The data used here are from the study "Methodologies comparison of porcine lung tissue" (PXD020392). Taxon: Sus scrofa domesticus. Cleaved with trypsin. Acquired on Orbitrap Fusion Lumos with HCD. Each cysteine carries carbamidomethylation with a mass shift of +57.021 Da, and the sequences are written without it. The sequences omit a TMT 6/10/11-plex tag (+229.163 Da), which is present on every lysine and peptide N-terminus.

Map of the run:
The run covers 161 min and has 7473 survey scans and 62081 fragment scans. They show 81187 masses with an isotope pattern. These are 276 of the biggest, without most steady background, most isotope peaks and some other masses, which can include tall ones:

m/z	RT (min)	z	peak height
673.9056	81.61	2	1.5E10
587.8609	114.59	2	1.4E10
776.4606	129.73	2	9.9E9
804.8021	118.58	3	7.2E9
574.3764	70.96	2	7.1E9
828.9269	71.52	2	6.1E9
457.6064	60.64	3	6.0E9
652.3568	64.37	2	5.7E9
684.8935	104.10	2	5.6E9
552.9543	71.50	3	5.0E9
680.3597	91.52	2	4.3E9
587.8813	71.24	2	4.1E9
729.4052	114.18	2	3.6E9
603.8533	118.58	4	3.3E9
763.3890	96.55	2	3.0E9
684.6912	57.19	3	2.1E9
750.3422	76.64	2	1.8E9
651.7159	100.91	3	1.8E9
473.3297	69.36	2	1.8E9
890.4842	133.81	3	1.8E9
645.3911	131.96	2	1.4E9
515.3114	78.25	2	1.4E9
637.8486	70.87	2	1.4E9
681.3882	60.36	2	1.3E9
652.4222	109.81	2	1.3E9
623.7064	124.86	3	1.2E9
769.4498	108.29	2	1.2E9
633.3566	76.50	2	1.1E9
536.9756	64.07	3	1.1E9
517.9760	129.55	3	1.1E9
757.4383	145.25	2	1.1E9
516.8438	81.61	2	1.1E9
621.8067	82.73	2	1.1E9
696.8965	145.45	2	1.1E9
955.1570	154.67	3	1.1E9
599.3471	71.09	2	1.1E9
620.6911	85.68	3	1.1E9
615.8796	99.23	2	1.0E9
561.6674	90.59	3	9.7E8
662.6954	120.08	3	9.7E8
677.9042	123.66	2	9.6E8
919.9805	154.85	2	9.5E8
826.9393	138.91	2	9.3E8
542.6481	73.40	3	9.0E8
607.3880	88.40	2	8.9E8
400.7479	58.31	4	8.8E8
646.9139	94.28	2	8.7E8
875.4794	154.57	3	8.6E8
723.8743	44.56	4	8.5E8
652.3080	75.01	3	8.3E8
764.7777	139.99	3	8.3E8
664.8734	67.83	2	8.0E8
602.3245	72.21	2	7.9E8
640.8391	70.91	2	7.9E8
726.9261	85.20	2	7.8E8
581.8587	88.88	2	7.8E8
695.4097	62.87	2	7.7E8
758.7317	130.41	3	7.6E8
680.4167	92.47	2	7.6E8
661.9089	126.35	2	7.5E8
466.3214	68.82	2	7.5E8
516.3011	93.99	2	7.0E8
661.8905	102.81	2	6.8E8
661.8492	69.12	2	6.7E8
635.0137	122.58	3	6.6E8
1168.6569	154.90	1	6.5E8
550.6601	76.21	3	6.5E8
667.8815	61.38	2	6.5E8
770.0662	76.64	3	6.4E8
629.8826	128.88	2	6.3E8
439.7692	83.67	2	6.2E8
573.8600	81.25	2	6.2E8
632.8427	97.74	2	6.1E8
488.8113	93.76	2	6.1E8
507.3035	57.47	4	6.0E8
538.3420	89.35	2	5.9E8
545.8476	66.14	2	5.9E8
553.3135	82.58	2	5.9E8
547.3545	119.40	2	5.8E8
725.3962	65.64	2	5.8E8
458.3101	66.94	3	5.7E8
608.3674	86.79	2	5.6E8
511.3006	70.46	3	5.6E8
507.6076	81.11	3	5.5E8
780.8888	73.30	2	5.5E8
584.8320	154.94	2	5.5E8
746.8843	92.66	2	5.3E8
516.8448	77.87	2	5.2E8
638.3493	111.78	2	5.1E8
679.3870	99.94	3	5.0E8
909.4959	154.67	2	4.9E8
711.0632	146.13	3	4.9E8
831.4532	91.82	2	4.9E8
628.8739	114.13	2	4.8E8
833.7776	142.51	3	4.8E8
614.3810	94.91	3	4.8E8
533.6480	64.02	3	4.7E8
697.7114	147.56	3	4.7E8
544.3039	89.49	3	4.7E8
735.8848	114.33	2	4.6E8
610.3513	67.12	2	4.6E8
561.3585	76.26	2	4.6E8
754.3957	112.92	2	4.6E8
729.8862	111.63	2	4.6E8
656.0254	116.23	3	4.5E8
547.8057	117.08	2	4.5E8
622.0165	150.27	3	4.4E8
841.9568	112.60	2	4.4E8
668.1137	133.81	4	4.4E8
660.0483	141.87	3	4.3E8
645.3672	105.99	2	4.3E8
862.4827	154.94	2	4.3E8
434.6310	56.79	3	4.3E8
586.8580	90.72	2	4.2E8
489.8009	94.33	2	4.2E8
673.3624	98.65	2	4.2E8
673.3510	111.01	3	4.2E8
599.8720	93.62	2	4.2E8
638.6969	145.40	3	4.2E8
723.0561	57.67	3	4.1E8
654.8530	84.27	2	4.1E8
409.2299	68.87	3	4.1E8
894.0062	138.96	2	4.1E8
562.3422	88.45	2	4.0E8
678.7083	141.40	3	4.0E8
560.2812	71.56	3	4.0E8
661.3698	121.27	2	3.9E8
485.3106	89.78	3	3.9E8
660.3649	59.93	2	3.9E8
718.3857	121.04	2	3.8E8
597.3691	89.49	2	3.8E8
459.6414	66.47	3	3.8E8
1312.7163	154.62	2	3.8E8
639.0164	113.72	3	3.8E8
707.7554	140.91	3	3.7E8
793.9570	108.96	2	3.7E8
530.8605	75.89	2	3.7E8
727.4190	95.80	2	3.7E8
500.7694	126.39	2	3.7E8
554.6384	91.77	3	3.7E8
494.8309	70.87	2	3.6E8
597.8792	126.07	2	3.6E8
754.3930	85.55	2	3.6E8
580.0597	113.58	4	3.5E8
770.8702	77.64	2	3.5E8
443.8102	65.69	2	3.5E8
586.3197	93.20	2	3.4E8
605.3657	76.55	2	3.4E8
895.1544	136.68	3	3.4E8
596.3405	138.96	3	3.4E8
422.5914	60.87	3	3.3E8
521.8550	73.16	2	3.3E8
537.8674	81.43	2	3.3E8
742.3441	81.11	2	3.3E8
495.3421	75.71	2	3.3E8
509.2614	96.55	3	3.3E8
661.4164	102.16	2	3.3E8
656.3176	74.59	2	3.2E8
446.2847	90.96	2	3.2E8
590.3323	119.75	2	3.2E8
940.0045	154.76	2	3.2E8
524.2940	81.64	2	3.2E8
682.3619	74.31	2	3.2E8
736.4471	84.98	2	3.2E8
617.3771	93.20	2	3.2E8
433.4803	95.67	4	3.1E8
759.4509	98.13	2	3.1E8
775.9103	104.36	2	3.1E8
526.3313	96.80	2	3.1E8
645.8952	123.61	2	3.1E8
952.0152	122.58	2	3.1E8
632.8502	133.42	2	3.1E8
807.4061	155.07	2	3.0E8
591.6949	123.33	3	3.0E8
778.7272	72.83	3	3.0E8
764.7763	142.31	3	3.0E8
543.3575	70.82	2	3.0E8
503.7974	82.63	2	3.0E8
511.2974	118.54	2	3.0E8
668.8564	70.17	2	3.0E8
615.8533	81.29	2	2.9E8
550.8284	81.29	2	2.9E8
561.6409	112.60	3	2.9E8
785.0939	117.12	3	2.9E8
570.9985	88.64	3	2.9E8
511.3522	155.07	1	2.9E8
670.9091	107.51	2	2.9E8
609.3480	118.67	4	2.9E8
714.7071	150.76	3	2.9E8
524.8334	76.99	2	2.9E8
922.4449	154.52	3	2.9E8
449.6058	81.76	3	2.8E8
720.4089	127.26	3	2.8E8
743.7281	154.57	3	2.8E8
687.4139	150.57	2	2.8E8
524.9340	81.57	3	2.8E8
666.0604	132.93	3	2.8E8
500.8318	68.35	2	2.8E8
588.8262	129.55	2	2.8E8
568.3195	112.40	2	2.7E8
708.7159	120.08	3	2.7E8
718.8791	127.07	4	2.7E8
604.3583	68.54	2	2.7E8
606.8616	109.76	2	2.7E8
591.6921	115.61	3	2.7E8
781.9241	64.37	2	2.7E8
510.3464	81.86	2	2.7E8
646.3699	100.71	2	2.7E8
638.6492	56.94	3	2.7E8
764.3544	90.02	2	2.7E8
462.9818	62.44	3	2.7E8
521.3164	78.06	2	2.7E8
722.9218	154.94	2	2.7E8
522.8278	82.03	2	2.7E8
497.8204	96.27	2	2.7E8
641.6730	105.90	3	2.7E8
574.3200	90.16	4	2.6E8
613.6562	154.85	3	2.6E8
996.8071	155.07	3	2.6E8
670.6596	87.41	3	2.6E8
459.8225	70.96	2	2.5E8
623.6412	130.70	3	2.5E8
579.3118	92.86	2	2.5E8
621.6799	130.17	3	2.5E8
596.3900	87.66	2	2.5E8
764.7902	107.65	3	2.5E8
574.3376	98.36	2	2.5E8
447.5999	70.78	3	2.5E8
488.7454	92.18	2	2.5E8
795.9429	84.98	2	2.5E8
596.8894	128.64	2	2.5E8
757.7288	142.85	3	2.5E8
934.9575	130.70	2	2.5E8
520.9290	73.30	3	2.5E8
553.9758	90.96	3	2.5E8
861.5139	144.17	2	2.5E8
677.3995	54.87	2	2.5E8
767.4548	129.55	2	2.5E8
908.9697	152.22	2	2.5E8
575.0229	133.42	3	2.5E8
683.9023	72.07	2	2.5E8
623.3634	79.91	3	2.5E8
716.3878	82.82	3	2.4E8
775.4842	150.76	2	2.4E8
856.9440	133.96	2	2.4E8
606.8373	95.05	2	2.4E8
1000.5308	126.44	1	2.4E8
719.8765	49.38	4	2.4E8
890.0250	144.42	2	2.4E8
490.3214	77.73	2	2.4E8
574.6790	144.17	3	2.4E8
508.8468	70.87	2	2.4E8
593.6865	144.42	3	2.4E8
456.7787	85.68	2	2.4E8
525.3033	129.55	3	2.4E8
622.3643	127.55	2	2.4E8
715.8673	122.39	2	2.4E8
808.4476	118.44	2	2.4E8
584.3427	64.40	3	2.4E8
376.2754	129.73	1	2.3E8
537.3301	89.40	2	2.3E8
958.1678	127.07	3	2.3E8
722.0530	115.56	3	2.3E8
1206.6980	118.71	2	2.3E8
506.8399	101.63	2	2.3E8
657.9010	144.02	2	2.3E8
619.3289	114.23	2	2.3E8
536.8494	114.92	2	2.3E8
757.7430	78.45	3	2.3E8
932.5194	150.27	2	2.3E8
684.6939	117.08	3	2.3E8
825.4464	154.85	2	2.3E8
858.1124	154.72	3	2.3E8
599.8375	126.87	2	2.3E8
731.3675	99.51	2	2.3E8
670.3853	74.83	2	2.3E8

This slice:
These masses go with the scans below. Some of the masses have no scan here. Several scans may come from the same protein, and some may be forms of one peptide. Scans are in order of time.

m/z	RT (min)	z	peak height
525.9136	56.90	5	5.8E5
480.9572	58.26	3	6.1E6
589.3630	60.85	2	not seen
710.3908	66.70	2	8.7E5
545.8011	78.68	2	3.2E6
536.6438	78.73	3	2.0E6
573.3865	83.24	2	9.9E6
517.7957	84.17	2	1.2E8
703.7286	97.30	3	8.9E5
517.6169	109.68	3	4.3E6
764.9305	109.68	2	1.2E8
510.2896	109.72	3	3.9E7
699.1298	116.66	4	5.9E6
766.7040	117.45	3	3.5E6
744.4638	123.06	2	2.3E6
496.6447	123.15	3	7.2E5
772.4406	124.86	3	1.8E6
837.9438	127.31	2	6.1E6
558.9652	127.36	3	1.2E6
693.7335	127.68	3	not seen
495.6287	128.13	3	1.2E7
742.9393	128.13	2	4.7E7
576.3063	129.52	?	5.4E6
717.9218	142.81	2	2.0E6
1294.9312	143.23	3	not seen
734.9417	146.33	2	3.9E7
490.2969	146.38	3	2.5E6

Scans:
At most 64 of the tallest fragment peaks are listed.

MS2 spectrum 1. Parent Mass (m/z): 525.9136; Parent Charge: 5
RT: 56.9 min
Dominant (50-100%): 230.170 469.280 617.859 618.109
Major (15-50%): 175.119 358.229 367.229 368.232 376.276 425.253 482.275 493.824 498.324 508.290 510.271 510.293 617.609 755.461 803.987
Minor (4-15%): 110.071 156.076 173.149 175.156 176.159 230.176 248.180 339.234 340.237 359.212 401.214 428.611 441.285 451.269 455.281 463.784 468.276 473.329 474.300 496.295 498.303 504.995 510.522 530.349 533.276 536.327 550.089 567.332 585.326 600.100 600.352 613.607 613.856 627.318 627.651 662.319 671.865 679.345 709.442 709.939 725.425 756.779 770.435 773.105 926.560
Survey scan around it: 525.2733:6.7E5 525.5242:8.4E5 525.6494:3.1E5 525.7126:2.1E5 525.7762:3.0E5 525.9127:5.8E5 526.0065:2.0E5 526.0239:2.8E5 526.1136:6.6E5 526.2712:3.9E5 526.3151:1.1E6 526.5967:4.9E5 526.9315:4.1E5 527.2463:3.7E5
Candidate: ESSEKPPEKPAKPER 0.90
Peak annotations: 230.170 [intact tag] | 175.119 [y1] | 803.987 [y10++] | 755.461 [y9++] | 510.293 [b5++] | 536.327 [y10+++] | 662.319 [b4] | 463.784 [y6++] | 926.560 [y6] | 671.865 [b8++] | 359.212 [b1] | 428.611 [y7+++] | 401.214 [y3] | 533.276 [b3] | 567.332 [b9+++]

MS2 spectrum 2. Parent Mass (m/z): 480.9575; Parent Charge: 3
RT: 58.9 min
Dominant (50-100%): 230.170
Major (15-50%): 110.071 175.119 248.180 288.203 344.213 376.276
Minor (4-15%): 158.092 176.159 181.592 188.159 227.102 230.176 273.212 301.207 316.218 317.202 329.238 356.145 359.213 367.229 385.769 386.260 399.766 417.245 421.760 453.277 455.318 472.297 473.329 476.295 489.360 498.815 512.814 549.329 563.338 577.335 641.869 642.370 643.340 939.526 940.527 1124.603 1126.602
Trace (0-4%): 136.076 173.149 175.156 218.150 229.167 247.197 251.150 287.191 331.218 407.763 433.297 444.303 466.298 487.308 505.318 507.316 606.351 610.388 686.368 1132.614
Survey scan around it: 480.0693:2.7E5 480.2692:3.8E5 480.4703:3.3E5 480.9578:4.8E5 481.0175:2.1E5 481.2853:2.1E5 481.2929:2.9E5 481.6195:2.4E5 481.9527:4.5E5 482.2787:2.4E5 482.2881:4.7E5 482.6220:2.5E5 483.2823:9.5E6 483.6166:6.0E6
Candidate: NPKPEELR 0.99
Peak annotations: 230.170 [intact tag] | 175.119 [y1] | 288.203 [y2] | 344.213 [b1] | 549.329 [y7++] | 643.340 [y5] | 399.766 [b3++] | 512.814 [b5++] | 316.218 [a1] | 158.092 [y1-NH3] | 356.145 [internal PEE] | 577.335 [b6++] | 417.245 [y3]

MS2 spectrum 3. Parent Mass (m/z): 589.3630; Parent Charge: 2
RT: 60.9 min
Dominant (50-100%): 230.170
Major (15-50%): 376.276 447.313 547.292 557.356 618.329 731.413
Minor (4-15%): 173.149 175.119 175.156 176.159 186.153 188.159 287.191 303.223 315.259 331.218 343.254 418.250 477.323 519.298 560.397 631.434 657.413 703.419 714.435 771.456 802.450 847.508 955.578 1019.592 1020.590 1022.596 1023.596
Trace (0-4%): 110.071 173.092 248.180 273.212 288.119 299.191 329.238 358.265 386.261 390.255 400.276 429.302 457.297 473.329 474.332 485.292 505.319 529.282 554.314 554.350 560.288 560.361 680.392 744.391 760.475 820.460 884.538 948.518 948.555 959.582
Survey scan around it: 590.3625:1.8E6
Candidate: TSEALAK 0.99
Peak annotations: 230.170 [intact tag] | 376.276 [y1] | 618.329 [b4] | 547.292 [b3] | 731.413 [b5] | 447.313 [y2] | 519.298 [a3] | 631.434 [y4] | 331.218 [b1] | 560.397 [y3] | 847.508 [y6] | 802.450 [b6] | 303.223 [a1] | 703.419 [a5] | 418.250 [b2] | 288.119 [internal SEA] | 429.302 [y2-H2O] | 390.255 [a2] | 529.282 [b3-H2O] | 760.475 [y5] | 358.265 [y1-H2O]

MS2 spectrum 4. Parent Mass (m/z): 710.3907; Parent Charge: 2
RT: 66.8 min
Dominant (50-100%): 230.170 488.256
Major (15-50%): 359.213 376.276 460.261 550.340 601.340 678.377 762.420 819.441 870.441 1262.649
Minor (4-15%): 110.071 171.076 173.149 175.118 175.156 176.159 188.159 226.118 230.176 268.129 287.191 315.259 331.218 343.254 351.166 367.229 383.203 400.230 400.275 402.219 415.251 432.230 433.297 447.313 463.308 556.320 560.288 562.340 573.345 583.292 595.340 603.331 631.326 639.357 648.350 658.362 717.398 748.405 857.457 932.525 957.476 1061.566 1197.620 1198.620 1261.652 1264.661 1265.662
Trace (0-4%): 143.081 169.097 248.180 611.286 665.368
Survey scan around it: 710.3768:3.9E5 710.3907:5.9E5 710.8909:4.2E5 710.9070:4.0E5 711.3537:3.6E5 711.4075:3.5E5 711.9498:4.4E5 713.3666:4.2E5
Candidate: EEVAEEGAK 0.55
Peak annotations: 230.170 [intact tag] | 488.256 [b2] | 359.213 [b1] | 376.276 [y1] | 460.261 [a2] | 762.420 [y5] | 331.218 [a1] | 658.362 [b4] | 932.525 [y7] | 447.313 [y2] | 1061.566 [y8]

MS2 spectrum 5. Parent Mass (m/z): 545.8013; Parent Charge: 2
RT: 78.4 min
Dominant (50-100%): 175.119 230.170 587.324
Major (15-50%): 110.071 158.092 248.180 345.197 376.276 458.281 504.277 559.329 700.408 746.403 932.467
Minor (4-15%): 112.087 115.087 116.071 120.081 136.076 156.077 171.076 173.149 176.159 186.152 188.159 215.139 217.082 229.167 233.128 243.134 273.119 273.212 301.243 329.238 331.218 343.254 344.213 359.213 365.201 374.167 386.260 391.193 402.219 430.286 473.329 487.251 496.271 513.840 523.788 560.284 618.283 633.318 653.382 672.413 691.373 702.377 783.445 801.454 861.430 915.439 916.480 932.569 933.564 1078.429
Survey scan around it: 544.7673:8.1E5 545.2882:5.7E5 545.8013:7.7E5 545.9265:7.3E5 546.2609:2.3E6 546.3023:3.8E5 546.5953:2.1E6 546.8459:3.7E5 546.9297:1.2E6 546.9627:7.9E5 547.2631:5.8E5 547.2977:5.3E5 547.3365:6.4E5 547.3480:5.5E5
Candidate: DLELTDR 0.99
Peak annotations: 230.170 [intact tag] | 175.119 [y1] | 587.324 [b3] | 746.403 [y6] | 458.281 [b2] | 345.197 [b1] | 559.329 [a3] | 700.408 [b4] | 504.277 [y4] | 158.092 [y1-NH3] | 430.286 [a2] | 916.480 [b6] | 273.119 [y2-NH3] | 243.134 [internal LE] | 215.139 [internal LT] | 633.318 [y5] | 374.167 [y3-NH3] | 672.413 [a4] | 391.193 [y3] | 801.454 [b5] | 487.251 [y4-NH3] | 217.082 [internal TD] | 783.445 [b5-H2O] | 112.087 [Imm-R-NH3]

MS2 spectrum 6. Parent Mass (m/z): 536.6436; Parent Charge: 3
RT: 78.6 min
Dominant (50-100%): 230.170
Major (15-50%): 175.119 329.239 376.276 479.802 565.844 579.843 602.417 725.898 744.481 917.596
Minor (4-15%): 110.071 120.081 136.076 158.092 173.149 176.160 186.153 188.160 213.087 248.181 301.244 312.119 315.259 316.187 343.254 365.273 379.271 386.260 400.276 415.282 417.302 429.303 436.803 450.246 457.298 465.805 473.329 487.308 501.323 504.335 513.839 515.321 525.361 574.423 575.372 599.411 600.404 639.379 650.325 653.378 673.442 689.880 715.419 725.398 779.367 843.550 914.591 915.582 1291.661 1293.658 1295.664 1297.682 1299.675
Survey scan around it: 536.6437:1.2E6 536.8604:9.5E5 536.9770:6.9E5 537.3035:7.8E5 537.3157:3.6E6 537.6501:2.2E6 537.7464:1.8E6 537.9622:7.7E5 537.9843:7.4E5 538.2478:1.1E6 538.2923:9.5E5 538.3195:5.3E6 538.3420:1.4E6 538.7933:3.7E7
Candidate: LKEEAEFQR 0.99
Peak annotations: 230.170 [intact tag] | 175.119 [y1] | 579.843 [b6++] | 479.802 [b4++] | 120.081 [Imm-F] | 515.321 [b5++] | 343.254 [b1] | 450.246 [y3] | 650.325 [y5] | 779.367 [y6] | 158.092 [y1-NH3] | 653.378 [b7++] | 415.282 [b3++] | 315.259 [a1]

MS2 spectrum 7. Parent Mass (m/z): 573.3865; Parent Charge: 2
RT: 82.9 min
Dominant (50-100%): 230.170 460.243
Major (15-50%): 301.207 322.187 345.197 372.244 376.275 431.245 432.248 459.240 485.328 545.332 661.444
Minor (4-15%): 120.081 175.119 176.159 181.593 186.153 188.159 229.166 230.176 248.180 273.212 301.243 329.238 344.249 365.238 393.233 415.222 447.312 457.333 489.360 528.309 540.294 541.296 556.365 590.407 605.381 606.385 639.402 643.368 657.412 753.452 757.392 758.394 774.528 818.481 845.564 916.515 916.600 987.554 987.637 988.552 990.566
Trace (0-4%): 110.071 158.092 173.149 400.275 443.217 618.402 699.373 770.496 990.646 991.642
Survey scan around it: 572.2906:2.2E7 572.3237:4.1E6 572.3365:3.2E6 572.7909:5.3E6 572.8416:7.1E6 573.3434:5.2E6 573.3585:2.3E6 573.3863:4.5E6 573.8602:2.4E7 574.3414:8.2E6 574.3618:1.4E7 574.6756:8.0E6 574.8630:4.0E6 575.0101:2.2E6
Candidate: AALTAIK 0.65; alternatively AALATIK 0.35
Peak annotations (best match): 230.170 [intact tag] | 376.275 [y1] | 372.244 [b2] | 485.328 [b3] | 301.207 [b1] | 661.444 [y4] | 657.412 [b5] | 273.212 [a1] | 489.360 [y2] | 845.564 [y6] | 774.528 [y5] | 344.249 [a2] | 457.333 [a3] | 639.402 [b5-H2O] | 770.496 [b6]

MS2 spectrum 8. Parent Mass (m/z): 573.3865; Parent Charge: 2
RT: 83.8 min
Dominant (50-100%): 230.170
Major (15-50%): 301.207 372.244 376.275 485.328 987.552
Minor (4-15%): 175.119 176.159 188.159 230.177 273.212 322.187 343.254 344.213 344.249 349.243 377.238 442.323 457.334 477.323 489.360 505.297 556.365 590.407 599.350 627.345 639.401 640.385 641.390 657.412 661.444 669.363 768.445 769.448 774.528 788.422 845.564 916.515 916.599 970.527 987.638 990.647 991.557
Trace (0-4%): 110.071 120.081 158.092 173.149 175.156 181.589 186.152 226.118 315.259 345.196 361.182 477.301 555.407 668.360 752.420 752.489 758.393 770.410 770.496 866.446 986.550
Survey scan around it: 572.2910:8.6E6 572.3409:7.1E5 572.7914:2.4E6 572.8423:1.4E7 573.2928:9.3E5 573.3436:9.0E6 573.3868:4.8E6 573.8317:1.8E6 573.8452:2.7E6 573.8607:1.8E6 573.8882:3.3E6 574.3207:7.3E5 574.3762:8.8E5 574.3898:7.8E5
Candidate: AALATIK 0.55; alternatively AALTAIK 0.20
Peak annotations (best match): 230.170 [intact tag] | 376.275 [y1] | 372.244 [b2] | 485.328 [b3] | 301.207 [b1] | 556.365 [b4] | 661.444 [y4] | 657.412 [b5] | 590.407 [y3] | 273.212 [a1] | 489.360 [y2] | 344.249 [a2] | 774.528 [y5] | 845.564 [y6] | 457.334 [a3] | 639.401 [b5-H2O] | 770.496 [b6] | 752.489 [b6-H2O]

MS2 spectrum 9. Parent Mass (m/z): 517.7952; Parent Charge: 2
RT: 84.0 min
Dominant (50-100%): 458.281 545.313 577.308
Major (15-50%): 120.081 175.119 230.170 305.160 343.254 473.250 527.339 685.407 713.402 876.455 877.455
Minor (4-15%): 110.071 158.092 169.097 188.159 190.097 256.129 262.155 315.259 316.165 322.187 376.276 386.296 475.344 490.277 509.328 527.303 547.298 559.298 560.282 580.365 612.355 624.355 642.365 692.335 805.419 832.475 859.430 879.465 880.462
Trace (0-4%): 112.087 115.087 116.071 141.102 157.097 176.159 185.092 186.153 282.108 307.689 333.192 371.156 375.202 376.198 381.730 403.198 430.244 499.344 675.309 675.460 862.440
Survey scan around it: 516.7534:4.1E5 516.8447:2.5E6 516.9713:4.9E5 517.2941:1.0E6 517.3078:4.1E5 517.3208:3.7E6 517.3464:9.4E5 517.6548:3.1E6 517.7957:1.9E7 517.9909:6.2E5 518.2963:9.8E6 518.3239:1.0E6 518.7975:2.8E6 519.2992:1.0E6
Candidate: LDSPAFR 0.99
Peak annotations: 577.308 [y5] | 545.313 [b3] | 458.281 [b2] | 230.170 [intact tag] | 175.119 [y1] | 713.402 [b5] | 120.081 [Imm-F] | 685.407 [a5] | 343.254 [b1] | 305.160 [y2-NH3] | 473.250 [y4-NH3] | 490.277 [y4] | 315.259 [a1] | 692.335 [y6] | 158.092 [y1-NH3] | 527.303 [b3-H2O] | 642.365 [b4] | 256.129 [internal SPA] | 560.282 [y5-NH3] | 169.097 [internal PA] | 559.298 [y5-H2O] | 322.187 [y2] | 624.355 [b4-H2O] | 316.165 [internal PAF] | 675.309 [y6-NH3] | 185.092 [internal SP] | 376.198 [y3-NH3] | 371.156 [internal DSPA] | 112.087 [Imm-R-NH3] | 157.097 [internal SP-CO] | 403.198 [internal SPAF] | 141.102 [internal PA-CO]

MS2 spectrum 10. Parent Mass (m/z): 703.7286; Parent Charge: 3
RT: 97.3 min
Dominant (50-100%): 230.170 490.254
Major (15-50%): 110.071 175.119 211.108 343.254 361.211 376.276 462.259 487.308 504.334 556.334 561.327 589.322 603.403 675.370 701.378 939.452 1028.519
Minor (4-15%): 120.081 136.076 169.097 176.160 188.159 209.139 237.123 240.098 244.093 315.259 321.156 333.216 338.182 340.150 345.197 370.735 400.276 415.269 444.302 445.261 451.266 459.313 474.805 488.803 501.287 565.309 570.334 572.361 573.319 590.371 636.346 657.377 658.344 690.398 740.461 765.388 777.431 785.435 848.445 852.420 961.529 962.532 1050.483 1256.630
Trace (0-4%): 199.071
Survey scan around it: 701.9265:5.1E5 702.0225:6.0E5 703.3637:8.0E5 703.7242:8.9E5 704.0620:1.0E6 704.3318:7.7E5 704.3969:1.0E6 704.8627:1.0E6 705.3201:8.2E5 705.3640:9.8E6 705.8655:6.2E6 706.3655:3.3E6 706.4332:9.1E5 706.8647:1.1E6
Candidate: SQQQFLIQQSGEQK picked at isotope +2 0.99
Peak annotations: 230.170 [intact tag] | 376.276 [y1] | 504.334 [y2] | 487.308 [y2-NH3] | 701.378 [b4] | 848.445 [b5] | 120.081 [Imm-F] | 573.319 [b3] | 565.309 [y8-NH3++] | 962.532 [b6 isotope] | 961.529 [b6] | 777.431 [y5] | 445.261 [b2] | 690.398 [y4]

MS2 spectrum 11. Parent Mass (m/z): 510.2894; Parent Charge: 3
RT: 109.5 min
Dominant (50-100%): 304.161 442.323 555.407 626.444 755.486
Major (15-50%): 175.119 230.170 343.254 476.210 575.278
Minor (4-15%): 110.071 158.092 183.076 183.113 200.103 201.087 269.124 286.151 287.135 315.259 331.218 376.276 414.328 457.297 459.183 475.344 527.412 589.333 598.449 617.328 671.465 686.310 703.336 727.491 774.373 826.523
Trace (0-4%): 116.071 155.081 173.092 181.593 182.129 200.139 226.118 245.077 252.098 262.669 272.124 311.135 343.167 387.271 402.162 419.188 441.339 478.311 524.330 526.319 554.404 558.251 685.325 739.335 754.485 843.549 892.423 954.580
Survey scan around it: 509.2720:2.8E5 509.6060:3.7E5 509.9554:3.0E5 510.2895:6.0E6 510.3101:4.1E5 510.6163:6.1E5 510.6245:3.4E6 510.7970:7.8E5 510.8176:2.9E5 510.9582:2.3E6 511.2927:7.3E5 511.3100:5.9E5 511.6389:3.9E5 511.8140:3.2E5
Candidate: LVLAEAQVGDER 0.99
Peak annotations: 304.161 [y2] | 555.407 [b3] | 442.323 [b2] | 626.444 [b4] | 755.486 [b5] | 343.254 [b1] | 476.210 [y4] | 175.119 [y1] | 575.278 [y5] | 230.170 [intact tag] | 686.310 [y6-NH3] | 315.259 [a1] | 826.523 [b6] | 727.491 [a5] | 703.336 [y6] | 414.328 [a2] | 774.373 [y7] | 287.135 [y2-NH3] | 200.103 [internal AQ] | 201.087 [internal AE] | 527.412 [a3] | 183.076 [internal AE-H2O] | 459.183 [y4-NH3] | 158.092 [y1-NH3] | 286.151 [y2-H2O] | 598.449 [a4] | 685.325 [y6-H2O] | 419.188 [y3] | 343.167 [y6-H2O++] | 173.092 [internal AE-CO] | 954.580 [b7] | 272.124 [internal AEA] | 245.077 [internal DE] | 558.251 [y5-NH3] | 402.162 [y3-NH3]

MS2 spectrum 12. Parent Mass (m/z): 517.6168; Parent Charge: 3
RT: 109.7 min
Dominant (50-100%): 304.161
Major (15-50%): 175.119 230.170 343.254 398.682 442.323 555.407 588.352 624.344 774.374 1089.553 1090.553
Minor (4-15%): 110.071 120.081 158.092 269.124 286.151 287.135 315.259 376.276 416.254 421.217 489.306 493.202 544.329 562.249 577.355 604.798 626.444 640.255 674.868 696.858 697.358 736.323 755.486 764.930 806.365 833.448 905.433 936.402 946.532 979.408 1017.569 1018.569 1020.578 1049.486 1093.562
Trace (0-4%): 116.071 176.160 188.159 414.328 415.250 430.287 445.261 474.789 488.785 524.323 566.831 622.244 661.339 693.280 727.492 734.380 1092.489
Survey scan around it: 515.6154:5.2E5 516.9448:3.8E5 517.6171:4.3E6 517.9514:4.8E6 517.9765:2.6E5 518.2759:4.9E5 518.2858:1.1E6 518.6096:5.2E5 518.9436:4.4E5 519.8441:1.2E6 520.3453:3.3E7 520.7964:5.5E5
Against scan 11, the neutral mass is about 21.98 Da heavier. Recurring here: scan 11's b1, b2, b3, b4, b5, y1 and y2.
Candidate: LVLAEAQVGDER + a sodium ion in place of a proton (+21.982 Da) (site open) 0.90
Peak annotations: 304.161 [y2] | 230.170 [intact tag] | 175.119 [y1] | 442.323 [b2] | 343.254 [b1] | 555.407 [b3] | 398.682 [y7++] | 626.444 [b4] | 755.486 [b5] | 315.259 [a1] | 287.135 [y2-NH3] | 286.151 [y2-H2O] | 604.798 [y11++] | 158.092 [y1-NH3] | 979.408 [y9-NH3] | 414.328 [a2] | 727.492 [a5] | 1092.489 [y10-NH3]

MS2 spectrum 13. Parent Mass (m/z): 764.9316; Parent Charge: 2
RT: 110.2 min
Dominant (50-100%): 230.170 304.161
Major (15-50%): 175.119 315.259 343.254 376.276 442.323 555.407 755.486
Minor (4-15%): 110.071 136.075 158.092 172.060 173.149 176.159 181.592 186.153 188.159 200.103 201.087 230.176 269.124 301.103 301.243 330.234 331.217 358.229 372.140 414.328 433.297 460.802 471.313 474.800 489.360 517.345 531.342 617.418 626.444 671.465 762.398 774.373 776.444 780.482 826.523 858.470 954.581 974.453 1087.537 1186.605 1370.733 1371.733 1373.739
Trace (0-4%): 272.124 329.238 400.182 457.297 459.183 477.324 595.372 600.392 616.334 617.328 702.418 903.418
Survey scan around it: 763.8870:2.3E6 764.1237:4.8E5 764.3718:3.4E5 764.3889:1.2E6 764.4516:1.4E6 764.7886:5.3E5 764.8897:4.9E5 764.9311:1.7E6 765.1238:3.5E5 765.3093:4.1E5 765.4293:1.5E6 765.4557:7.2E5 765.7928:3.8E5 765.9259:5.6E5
Same neutral mass as scan 11, in a different charge state. Recurring here: scan 11's b3, b4, b5, b6, b7, y1, y2 and y7.
Candidate: LVLAEAQVGDER 0.99
Peak annotations: 230.170 [intact tag] | 304.161 [y2] | 343.254 [b1] | 175.119 [y1] | 442.323 [b2] | 315.259 [a1] | 755.486 [b5] | 555.407 [b3] | 826.523 [b6] | 774.373 [y7] | 626.444 [b4] | 1087.537 [y10] | 1186.605 [y11] | 974.453 [y9] | 158.092 [y1-NH3] | 954.581 [b7] | 414.328 [a2] | 200.103 [internal AQ] | 201.087 [internal AE] | 272.124 [internal AEA] | 459.183 [y4-NH3] | 400.182 [internal AEAQ] | 903.418 [y8]

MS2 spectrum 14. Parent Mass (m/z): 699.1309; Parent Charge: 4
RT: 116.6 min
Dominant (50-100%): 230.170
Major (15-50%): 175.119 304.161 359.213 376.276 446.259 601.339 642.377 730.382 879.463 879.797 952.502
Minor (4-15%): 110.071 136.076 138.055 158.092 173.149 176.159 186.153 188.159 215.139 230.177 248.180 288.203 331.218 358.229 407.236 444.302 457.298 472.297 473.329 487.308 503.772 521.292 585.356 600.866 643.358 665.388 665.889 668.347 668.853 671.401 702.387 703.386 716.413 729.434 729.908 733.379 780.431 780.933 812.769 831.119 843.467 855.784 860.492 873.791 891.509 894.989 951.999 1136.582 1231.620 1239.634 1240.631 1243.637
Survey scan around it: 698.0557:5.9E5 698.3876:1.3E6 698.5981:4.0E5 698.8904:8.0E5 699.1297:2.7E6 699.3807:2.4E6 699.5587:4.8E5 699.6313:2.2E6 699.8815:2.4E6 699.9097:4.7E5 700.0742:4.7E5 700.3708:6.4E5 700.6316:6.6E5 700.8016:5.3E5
Candidate: EIEEIKEETVEDTKEER 0.99
Peak annotations: 230.170 [intact tag] | 175.119 [y1] | 304.161 [y2] | 446.259 [y5++] | 730.382 [b4] | 359.213 [b1] | 601.339 [b3] | 472.297 [b2] | 331.218 [a1] | 600.866 [b6++] | 843.467 [b5] | 729.908 [b8++] | 780.933 [b9++ isotope] | 891.509 [y5] | 665.889 [b7++ isotope] | 729.434 [internal EEIK] | 780.431 [b9++] | 665.388 [b7++] | 703.386 [internal EDTK] | 503.772 [y6++] | 702.387 [a4] | 158.092 [y1-NH3] | 668.853 [y9++ isotope] | 951.999 [b12++] | 668.347 [y9++] | 444.302 [a2]

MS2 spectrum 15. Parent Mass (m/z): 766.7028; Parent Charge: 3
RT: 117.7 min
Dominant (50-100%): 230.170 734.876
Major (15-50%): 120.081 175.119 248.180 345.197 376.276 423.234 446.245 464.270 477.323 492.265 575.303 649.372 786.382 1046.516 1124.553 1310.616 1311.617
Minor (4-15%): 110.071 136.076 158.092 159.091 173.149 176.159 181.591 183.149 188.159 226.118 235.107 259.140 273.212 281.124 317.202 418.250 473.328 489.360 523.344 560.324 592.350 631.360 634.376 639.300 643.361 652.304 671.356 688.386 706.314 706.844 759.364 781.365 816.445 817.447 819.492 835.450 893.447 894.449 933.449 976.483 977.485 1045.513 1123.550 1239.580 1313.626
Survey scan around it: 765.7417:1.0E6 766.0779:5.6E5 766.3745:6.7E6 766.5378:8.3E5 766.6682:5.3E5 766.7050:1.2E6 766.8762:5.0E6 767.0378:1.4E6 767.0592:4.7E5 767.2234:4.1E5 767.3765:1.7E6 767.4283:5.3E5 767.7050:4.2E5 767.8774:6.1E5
Candidate: SEPQDFQEADSWGDTK 0.99
Peak annotations: 230.170 [intact tag] | 786.382 [b5] | 376.276 [y1] | 446.245 [b2] | 120.081 [Imm-F] | 649.372 [y4] | 477.323 [y2] | 159.091 [Imm-W] | 317.202 [b1] | 418.250 [a2] | 671.356 [b4] | 933.449 [b6] | 817.447 [y5-H2O] | 592.350 [y3] | 835.450 [y5] | 643.361 [a4] | 631.360 [y4-H2O]
Looks chimeric with: DFM[+15.9949]IQGGDFTR [z=2] - 175.119 [y1] | 423.234 [y3] | 492.265 [b2] | 639.300 [b3] | 652.304 [y6] | 893.447 [y8]

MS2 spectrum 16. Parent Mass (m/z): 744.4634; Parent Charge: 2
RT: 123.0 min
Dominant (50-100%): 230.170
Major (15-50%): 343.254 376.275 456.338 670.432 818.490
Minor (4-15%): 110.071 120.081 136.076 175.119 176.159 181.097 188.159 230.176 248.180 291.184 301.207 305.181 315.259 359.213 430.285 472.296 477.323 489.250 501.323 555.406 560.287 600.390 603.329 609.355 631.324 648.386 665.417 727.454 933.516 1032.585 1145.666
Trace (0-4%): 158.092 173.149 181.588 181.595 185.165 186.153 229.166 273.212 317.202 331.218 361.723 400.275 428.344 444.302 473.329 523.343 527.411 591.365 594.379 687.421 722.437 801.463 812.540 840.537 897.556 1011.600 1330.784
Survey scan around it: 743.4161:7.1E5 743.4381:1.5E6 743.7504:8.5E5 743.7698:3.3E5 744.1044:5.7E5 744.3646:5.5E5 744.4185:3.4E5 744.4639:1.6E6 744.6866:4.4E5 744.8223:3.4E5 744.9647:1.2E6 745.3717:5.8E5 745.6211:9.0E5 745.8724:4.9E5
Candidate: LLVDGLGNTK 0.99
Peak annotations: 230.170 [intact tag] | 343.254 [b1] | 376.275 [y1] | 456.338 [b2] | 670.432 [b4] | 818.490 [y6] | 315.259 [a1] | 648.386 [y4] | 727.454 [b5] | 555.406 [b3] | 933.516 [y7] | 477.323 [y2] | 1032.585 [y8] | 1145.666 [y9] | 591.365 [y3] | 812.540 [a6] | 840.537 [b6] | 897.556 [b7] | 428.344 [a2] | 1011.600 [b8] | 527.411 [a3] | 801.463 [y6-NH3]
Looks chimeric with: EIHLVSNEDPTVAAFK [z=3] - 472.296 [b2] | 523.343 [y2] | 594.379 [y3] | 609.355 [b3] | 665.417 [y4] | 722.437 [b4]

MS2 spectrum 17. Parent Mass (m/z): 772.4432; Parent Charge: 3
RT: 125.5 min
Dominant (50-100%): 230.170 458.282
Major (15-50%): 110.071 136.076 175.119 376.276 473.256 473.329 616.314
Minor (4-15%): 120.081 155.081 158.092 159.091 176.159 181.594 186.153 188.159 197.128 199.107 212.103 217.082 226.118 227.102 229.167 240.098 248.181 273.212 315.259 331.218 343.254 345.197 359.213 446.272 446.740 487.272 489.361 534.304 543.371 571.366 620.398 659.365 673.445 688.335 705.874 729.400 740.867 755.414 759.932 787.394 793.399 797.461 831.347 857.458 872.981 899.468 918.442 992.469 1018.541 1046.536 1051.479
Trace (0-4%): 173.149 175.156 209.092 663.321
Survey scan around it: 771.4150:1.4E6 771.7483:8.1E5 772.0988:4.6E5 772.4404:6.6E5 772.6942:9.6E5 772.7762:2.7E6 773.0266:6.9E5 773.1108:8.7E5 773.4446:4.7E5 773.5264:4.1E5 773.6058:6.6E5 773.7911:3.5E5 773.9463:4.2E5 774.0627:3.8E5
Candidate: LDLPEPGKEEEFPK 0.99
Peak annotations: 230.170 [intact tag] | 458.282 [b2] | 376.276 [y1] | 473.329 [y2] | 343.254 [b1] | 571.366 [b3] | 759.932 [y9++] | 315.259 [a1] | 120.081 [Imm-F] | 797.461 [b5] | 543.371 [a3] | 620.398 [y3] | 899.468 [internal PGKEEE] | 872.981 [y11++]

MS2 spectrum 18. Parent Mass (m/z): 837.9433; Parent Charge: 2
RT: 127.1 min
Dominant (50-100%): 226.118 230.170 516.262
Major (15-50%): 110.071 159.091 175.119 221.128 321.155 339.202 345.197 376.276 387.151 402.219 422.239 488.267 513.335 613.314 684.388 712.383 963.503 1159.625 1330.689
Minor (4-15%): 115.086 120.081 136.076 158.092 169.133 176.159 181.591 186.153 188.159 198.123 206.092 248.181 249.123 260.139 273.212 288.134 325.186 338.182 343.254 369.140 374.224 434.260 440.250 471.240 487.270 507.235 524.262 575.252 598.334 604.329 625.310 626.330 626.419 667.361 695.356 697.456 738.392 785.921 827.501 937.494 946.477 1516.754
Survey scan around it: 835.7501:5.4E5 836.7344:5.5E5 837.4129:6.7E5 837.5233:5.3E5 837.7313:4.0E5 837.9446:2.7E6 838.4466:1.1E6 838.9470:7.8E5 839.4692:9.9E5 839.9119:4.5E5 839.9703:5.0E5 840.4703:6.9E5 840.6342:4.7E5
Candidate: N[+0.9840]GNPVPQITWYR 0.99
Peak annotations: 230.170 [intact tag] | 516.262 [b3] | 226.118 [internal PQ] | 712.383 [b5] | 963.503 [y7] | 613.314 [b4] | 684.388 [a5] | 488.267 [a3] | 175.119 [y1] | 345.197 [b1] | 1159.625 [y9] | 339.202 [internal PQI] | 1330.689 [y11] | 422.239 [internal PVPQ] | 402.219 [b2] | 159.091 [Imm-W] | 321.155 [y2-NH3] | 136.076 [Imm-Y] | 937.494 [b7] | 440.250 [internal PQIT] | 338.182 [y2] | 374.224 [a2] | 524.262 [y3] | 625.310 [y4] | 288.134 [internal TW] | 507.235 [y3-NH3] | 158.092 [y1-NH3] | 260.139 [internal TW-CO] | 198.123 [internal PQ-CO] | 626.330 [internal PQITW] | 738.392 [y5] | 325.186 [internal VPQ] | 695.356 [b5-NH3] | 946.477 [y7-NH3]

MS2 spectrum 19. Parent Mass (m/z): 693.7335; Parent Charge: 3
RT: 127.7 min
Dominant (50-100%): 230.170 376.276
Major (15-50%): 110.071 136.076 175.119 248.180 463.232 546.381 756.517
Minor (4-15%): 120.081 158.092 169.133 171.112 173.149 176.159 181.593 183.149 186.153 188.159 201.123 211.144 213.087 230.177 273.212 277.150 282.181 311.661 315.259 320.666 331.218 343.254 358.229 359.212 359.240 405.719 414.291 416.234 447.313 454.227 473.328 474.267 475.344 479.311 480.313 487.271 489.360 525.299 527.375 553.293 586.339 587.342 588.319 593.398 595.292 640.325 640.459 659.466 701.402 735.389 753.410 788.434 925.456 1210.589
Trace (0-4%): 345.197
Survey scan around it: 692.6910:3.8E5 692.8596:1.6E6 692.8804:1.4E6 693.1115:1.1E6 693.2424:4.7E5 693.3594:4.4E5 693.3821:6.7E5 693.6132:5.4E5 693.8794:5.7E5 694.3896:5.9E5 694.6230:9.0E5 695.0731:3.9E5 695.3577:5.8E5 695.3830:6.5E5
Candidate: EGHSLGDLDGIPIAVK 0.99
Peak annotations: 230.170 [intact tag] | 376.276 [y1] | 463.232 [b7++] | 110.071 [Imm-H] | 546.381 [y3] | 756.517 [y5] | 475.344 [y2] | 359.212 [b1] | 553.293 [b3] | 659.466 [y4] | 320.666 [b4++] | 925.456 [b7] | 277.150 [b3++] | 640.325 [b4] | 282.181 [internal PIA] | 454.227 [b7-H2O++] | 331.218 [a1] | 405.719 [b6++] | 1210.589 [b10] | 525.299 [a3] | 416.234 [b2] | 753.410 [b5] | 311.661 [b4-H2O++]

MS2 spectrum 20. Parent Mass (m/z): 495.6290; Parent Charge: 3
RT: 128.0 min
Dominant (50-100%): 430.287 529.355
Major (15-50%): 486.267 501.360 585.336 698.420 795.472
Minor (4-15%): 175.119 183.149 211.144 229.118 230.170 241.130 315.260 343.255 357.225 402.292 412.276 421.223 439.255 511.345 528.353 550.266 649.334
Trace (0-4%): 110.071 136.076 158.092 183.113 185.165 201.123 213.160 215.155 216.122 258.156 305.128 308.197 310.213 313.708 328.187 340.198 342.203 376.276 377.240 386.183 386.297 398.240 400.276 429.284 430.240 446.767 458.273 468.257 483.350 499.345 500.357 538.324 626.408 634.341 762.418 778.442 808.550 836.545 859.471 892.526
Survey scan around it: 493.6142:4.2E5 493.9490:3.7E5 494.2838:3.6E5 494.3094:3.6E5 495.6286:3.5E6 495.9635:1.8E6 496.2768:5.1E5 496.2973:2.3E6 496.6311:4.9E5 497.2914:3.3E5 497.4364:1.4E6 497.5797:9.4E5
Candidate: LSVPPLVEVM[+15.9949]R 0.99
Peak annotations: 529.355 [b3] | 430.287 [b2] | 585.336 [y5-CH4SO] | 795.472 [y7-CH4SO] | 501.360 [a3] | 486.267 [y4-CH4SO] | 698.420 [y6-CH4SO] | 343.255 [b1] | 511.345 [b3-H2O] | 357.225 [y3-CH4SO] | 412.276 [b2-H2O] | 230.170 [intact tag] | 175.119 [y1] | 649.334 [y5] | 402.292 [a2] | 183.149 [internal PL-CO] | 550.266 [y4] | 211.144 [internal PL] | 229.118 [internal VE] | 315.260 [a1] | 439.255 [internal PLVE] | 421.223 [y3] | 201.123 [internal VE-CO] | 859.471 [y7] | 258.156 [y2-CH4SO] | 762.418 [y6] | 310.213 [internal PLV] | 158.092 [y1-NH3] | 836.545 [b6] | 430.240 [y7++] | 342.203 [internal LVE] | 626.408 [b4] | 328.187 [internal VEV] | 538.324 [internal PLVEV] | 308.197 [internal PPL] | 398.240 [y7-CH4SO++] | 808.550 [a6] | 213.160 [internal LV] | 185.165 [internal LV-CO] | 305.128 [y2-NH3] | 892.526 [y8-CH4SO]

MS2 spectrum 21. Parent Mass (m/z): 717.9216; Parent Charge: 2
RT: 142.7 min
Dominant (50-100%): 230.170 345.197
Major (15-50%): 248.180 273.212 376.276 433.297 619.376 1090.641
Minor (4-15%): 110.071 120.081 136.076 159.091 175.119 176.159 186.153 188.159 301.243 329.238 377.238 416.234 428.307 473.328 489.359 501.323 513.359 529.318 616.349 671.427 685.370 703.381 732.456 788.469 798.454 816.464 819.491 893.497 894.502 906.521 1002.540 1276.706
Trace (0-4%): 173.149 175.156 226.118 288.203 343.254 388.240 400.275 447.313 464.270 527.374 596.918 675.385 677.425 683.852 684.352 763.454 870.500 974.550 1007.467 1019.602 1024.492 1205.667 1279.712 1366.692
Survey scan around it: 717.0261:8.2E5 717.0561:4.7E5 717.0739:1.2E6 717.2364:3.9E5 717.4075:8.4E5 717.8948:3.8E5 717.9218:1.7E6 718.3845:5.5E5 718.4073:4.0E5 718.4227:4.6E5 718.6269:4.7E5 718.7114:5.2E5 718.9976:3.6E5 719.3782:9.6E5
Candidate: N[+0.9840]ALSSLWGK 0.99
Peak annotations: 230.170 [intact tag] | 345.197 [b1] | 376.276 [y1] | 433.297 [y2] | 1090.641 [y8] | 619.376 [y3] | 159.091 [Imm-W] | 416.234 [b2] | 703.381 [b5] | 816.464 [b6] | 788.469 [a6] | 906.521 [y6] | 616.349 [b4] | 529.318 [b3] | 732.456 [y4] | 819.491 [y5] | 685.370 [b5-H2O] | 501.323 [a3] | 1002.540 [b7] | 798.454 [b6-H2O] | 974.550 [a7] | 675.385 [a5] | 1019.602 [y7] | 388.240 [a2]

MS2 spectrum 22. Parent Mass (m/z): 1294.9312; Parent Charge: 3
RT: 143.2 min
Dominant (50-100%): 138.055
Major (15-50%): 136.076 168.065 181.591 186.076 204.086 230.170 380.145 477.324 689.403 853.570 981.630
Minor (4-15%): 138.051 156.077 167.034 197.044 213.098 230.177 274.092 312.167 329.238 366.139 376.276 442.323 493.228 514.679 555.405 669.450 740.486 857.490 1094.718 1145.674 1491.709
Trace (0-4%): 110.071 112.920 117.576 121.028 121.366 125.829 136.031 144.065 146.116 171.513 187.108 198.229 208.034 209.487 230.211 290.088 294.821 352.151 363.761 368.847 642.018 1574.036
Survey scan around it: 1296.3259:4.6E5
Candidate: unidentified

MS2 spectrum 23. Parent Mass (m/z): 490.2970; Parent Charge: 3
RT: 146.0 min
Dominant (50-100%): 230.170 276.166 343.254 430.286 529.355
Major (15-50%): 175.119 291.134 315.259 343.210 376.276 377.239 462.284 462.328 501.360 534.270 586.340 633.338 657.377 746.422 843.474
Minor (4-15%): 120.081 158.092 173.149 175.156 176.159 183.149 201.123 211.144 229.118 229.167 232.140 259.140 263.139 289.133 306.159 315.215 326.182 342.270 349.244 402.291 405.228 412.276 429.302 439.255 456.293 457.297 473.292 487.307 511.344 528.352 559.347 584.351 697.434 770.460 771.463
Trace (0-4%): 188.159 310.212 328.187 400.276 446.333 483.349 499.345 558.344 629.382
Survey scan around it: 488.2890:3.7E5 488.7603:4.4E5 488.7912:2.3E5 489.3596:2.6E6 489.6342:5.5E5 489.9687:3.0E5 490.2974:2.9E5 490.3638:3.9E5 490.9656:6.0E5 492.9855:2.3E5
Against scan 20, this peptide measures about 16.00 Da lighter. The peaks in common include scan 20's b1, b2, b3 and y1. Moved by the same mass: scan 20's y3 to 405.228, y4 to 534.270, y5 to 633.338, y6 to 746.422, y7 to 843.474.
Candidate: LSVPPLVEVMR 0.99
Peak annotations: 230.170 [intact tag] | 529.355 [b3] | 343.254 [b1] | 430.286 [b2] | 315.259 [a1] | 843.474 [y7] | 175.119 [y1] | 633.338 [y5] | 501.360 [a3] | 746.422 [y6] | 534.270 [y4] | 405.228 [y3] | 289.133 [y2-NH3] | 511.344 [b3-H2O] | 412.276 [b2-H2O] | 229.118 [internal VE] | 183.149 [internal PL-CO] | 211.144 [internal PL] | 158.092 [y1-NH3] | 402.291 [a2] | 201.123 [internal VE-CO] | 439.255 [internal PLVE] | 306.159 [y2] | 328.187 [internal VEV] | 310.212 [internal PLV]

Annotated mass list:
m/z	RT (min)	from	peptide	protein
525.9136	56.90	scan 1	ESSEKPPEKPAKPER	Microtubule associated protein 1A (A0A8D1RDR1)
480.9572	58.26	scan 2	NPKPEELR	PALS1
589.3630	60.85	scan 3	TSEALAK	Copper-transporting ATPase 2 (A0A8D1XKF9)
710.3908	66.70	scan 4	EEVAEEGAK (uncertain)	Microtubule associated protein 1A (A0A8D1RDR1), if the peptide is right
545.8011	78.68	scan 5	DLELTDR	Microtubule associated protein 1A (A0A8D1RDR1)
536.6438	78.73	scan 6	LKEEAEFQR	Rab-GAP TBC domain-containing protein (A0A4X1TH09)
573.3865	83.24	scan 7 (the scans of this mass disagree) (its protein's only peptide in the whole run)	AALTAIK (uncertain)	Heparan-alpha-glucosaminide N-acetyltransferase (A0A8D0MAI7), if the peptide is right (rests on one peptide)
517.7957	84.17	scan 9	LDSPAFR	BCAM
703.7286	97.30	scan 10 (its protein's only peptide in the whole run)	SQQQFLIQQSGEQK picked at isotope +2	ANKRD50 (rests on one peptide)
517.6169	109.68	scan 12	LVLAEAQVGDER, carrying a sodium ion in place of a proton (+21.982 Da) at an undetermined site	BCAM
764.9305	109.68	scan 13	LVLAEAQVGDER	BCAM
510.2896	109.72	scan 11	LVLAEAQVGDER	BCAM
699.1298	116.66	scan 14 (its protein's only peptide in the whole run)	EIEEIKEETVEDTKEER	HMGN5 (rests on one peptide)
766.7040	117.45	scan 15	SEPQDFQEADSWGDTK	Microtubule associated protein 1A (A0A8D1RDR1)
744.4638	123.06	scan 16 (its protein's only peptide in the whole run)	LLVDGLGNTK	ANKRD50 (rests on one peptide)
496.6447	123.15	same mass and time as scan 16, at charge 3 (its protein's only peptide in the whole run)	LLVDGLGNTK	ANKRD50 (rests on one peptide)
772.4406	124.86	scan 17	LDLPEPGKEEEFPK	Rab-GAP TBC domain-containing protein (A0A4X1TH09)
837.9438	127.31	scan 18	N[+0.9840]GNPVPQITWYR	BCAM
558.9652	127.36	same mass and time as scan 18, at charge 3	N[+0.9840]GNPVPQITWYR	BCAM
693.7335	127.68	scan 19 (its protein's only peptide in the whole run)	EGHSLGDLDGIPIAVK	QRSL1 (rests on one peptide)
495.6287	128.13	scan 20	LSVPPLVEVM[+15.9949]R	BCAM
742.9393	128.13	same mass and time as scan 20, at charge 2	LSVPPLVEVM[+15.9949]R	BCAM
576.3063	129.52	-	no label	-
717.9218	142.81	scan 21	N[+0.9840]ALSSLWGK	Eukaryotic translation initiation factor 3 subunit E (A0A480TJR2)
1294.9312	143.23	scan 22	no label	-
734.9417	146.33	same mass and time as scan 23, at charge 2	LSVPPLVEVMR	BCAM
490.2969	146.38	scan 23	LSVPPLVEVMR	BCAM

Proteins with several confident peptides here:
- Scans 1, 5 and 15: 3 peptides of Microtubule associated protein 1A (A0A8D1RDR1). These scans cover residues 603-617, 1258-1273 and 1690-1696 of its 3031 residues. Scan 4 may belong here too.
- Scans 6 and 17: 2 peptides of Rab-GAP TBC domain-containing protein (A0A4X1TH09). These scans cover residues 388-401 and 478-486 of its 839 residues.
- Scans 9, 11, 12, 13, 18, 20 and 23: 4 peptides of Basal cell adhesion molecule (BCAM, I3L9I6). These scans cover residues 37-47, 112-123, 178-189 and 253-259 of its 773 residues.
- Scans 10 and 16: 2 peptides of Ankyrin repeat domain containing 50 (ANKRD50, A0A8D0KCD3). These scans cover residues 395-404 and 1342-1355 of its 1428 residues.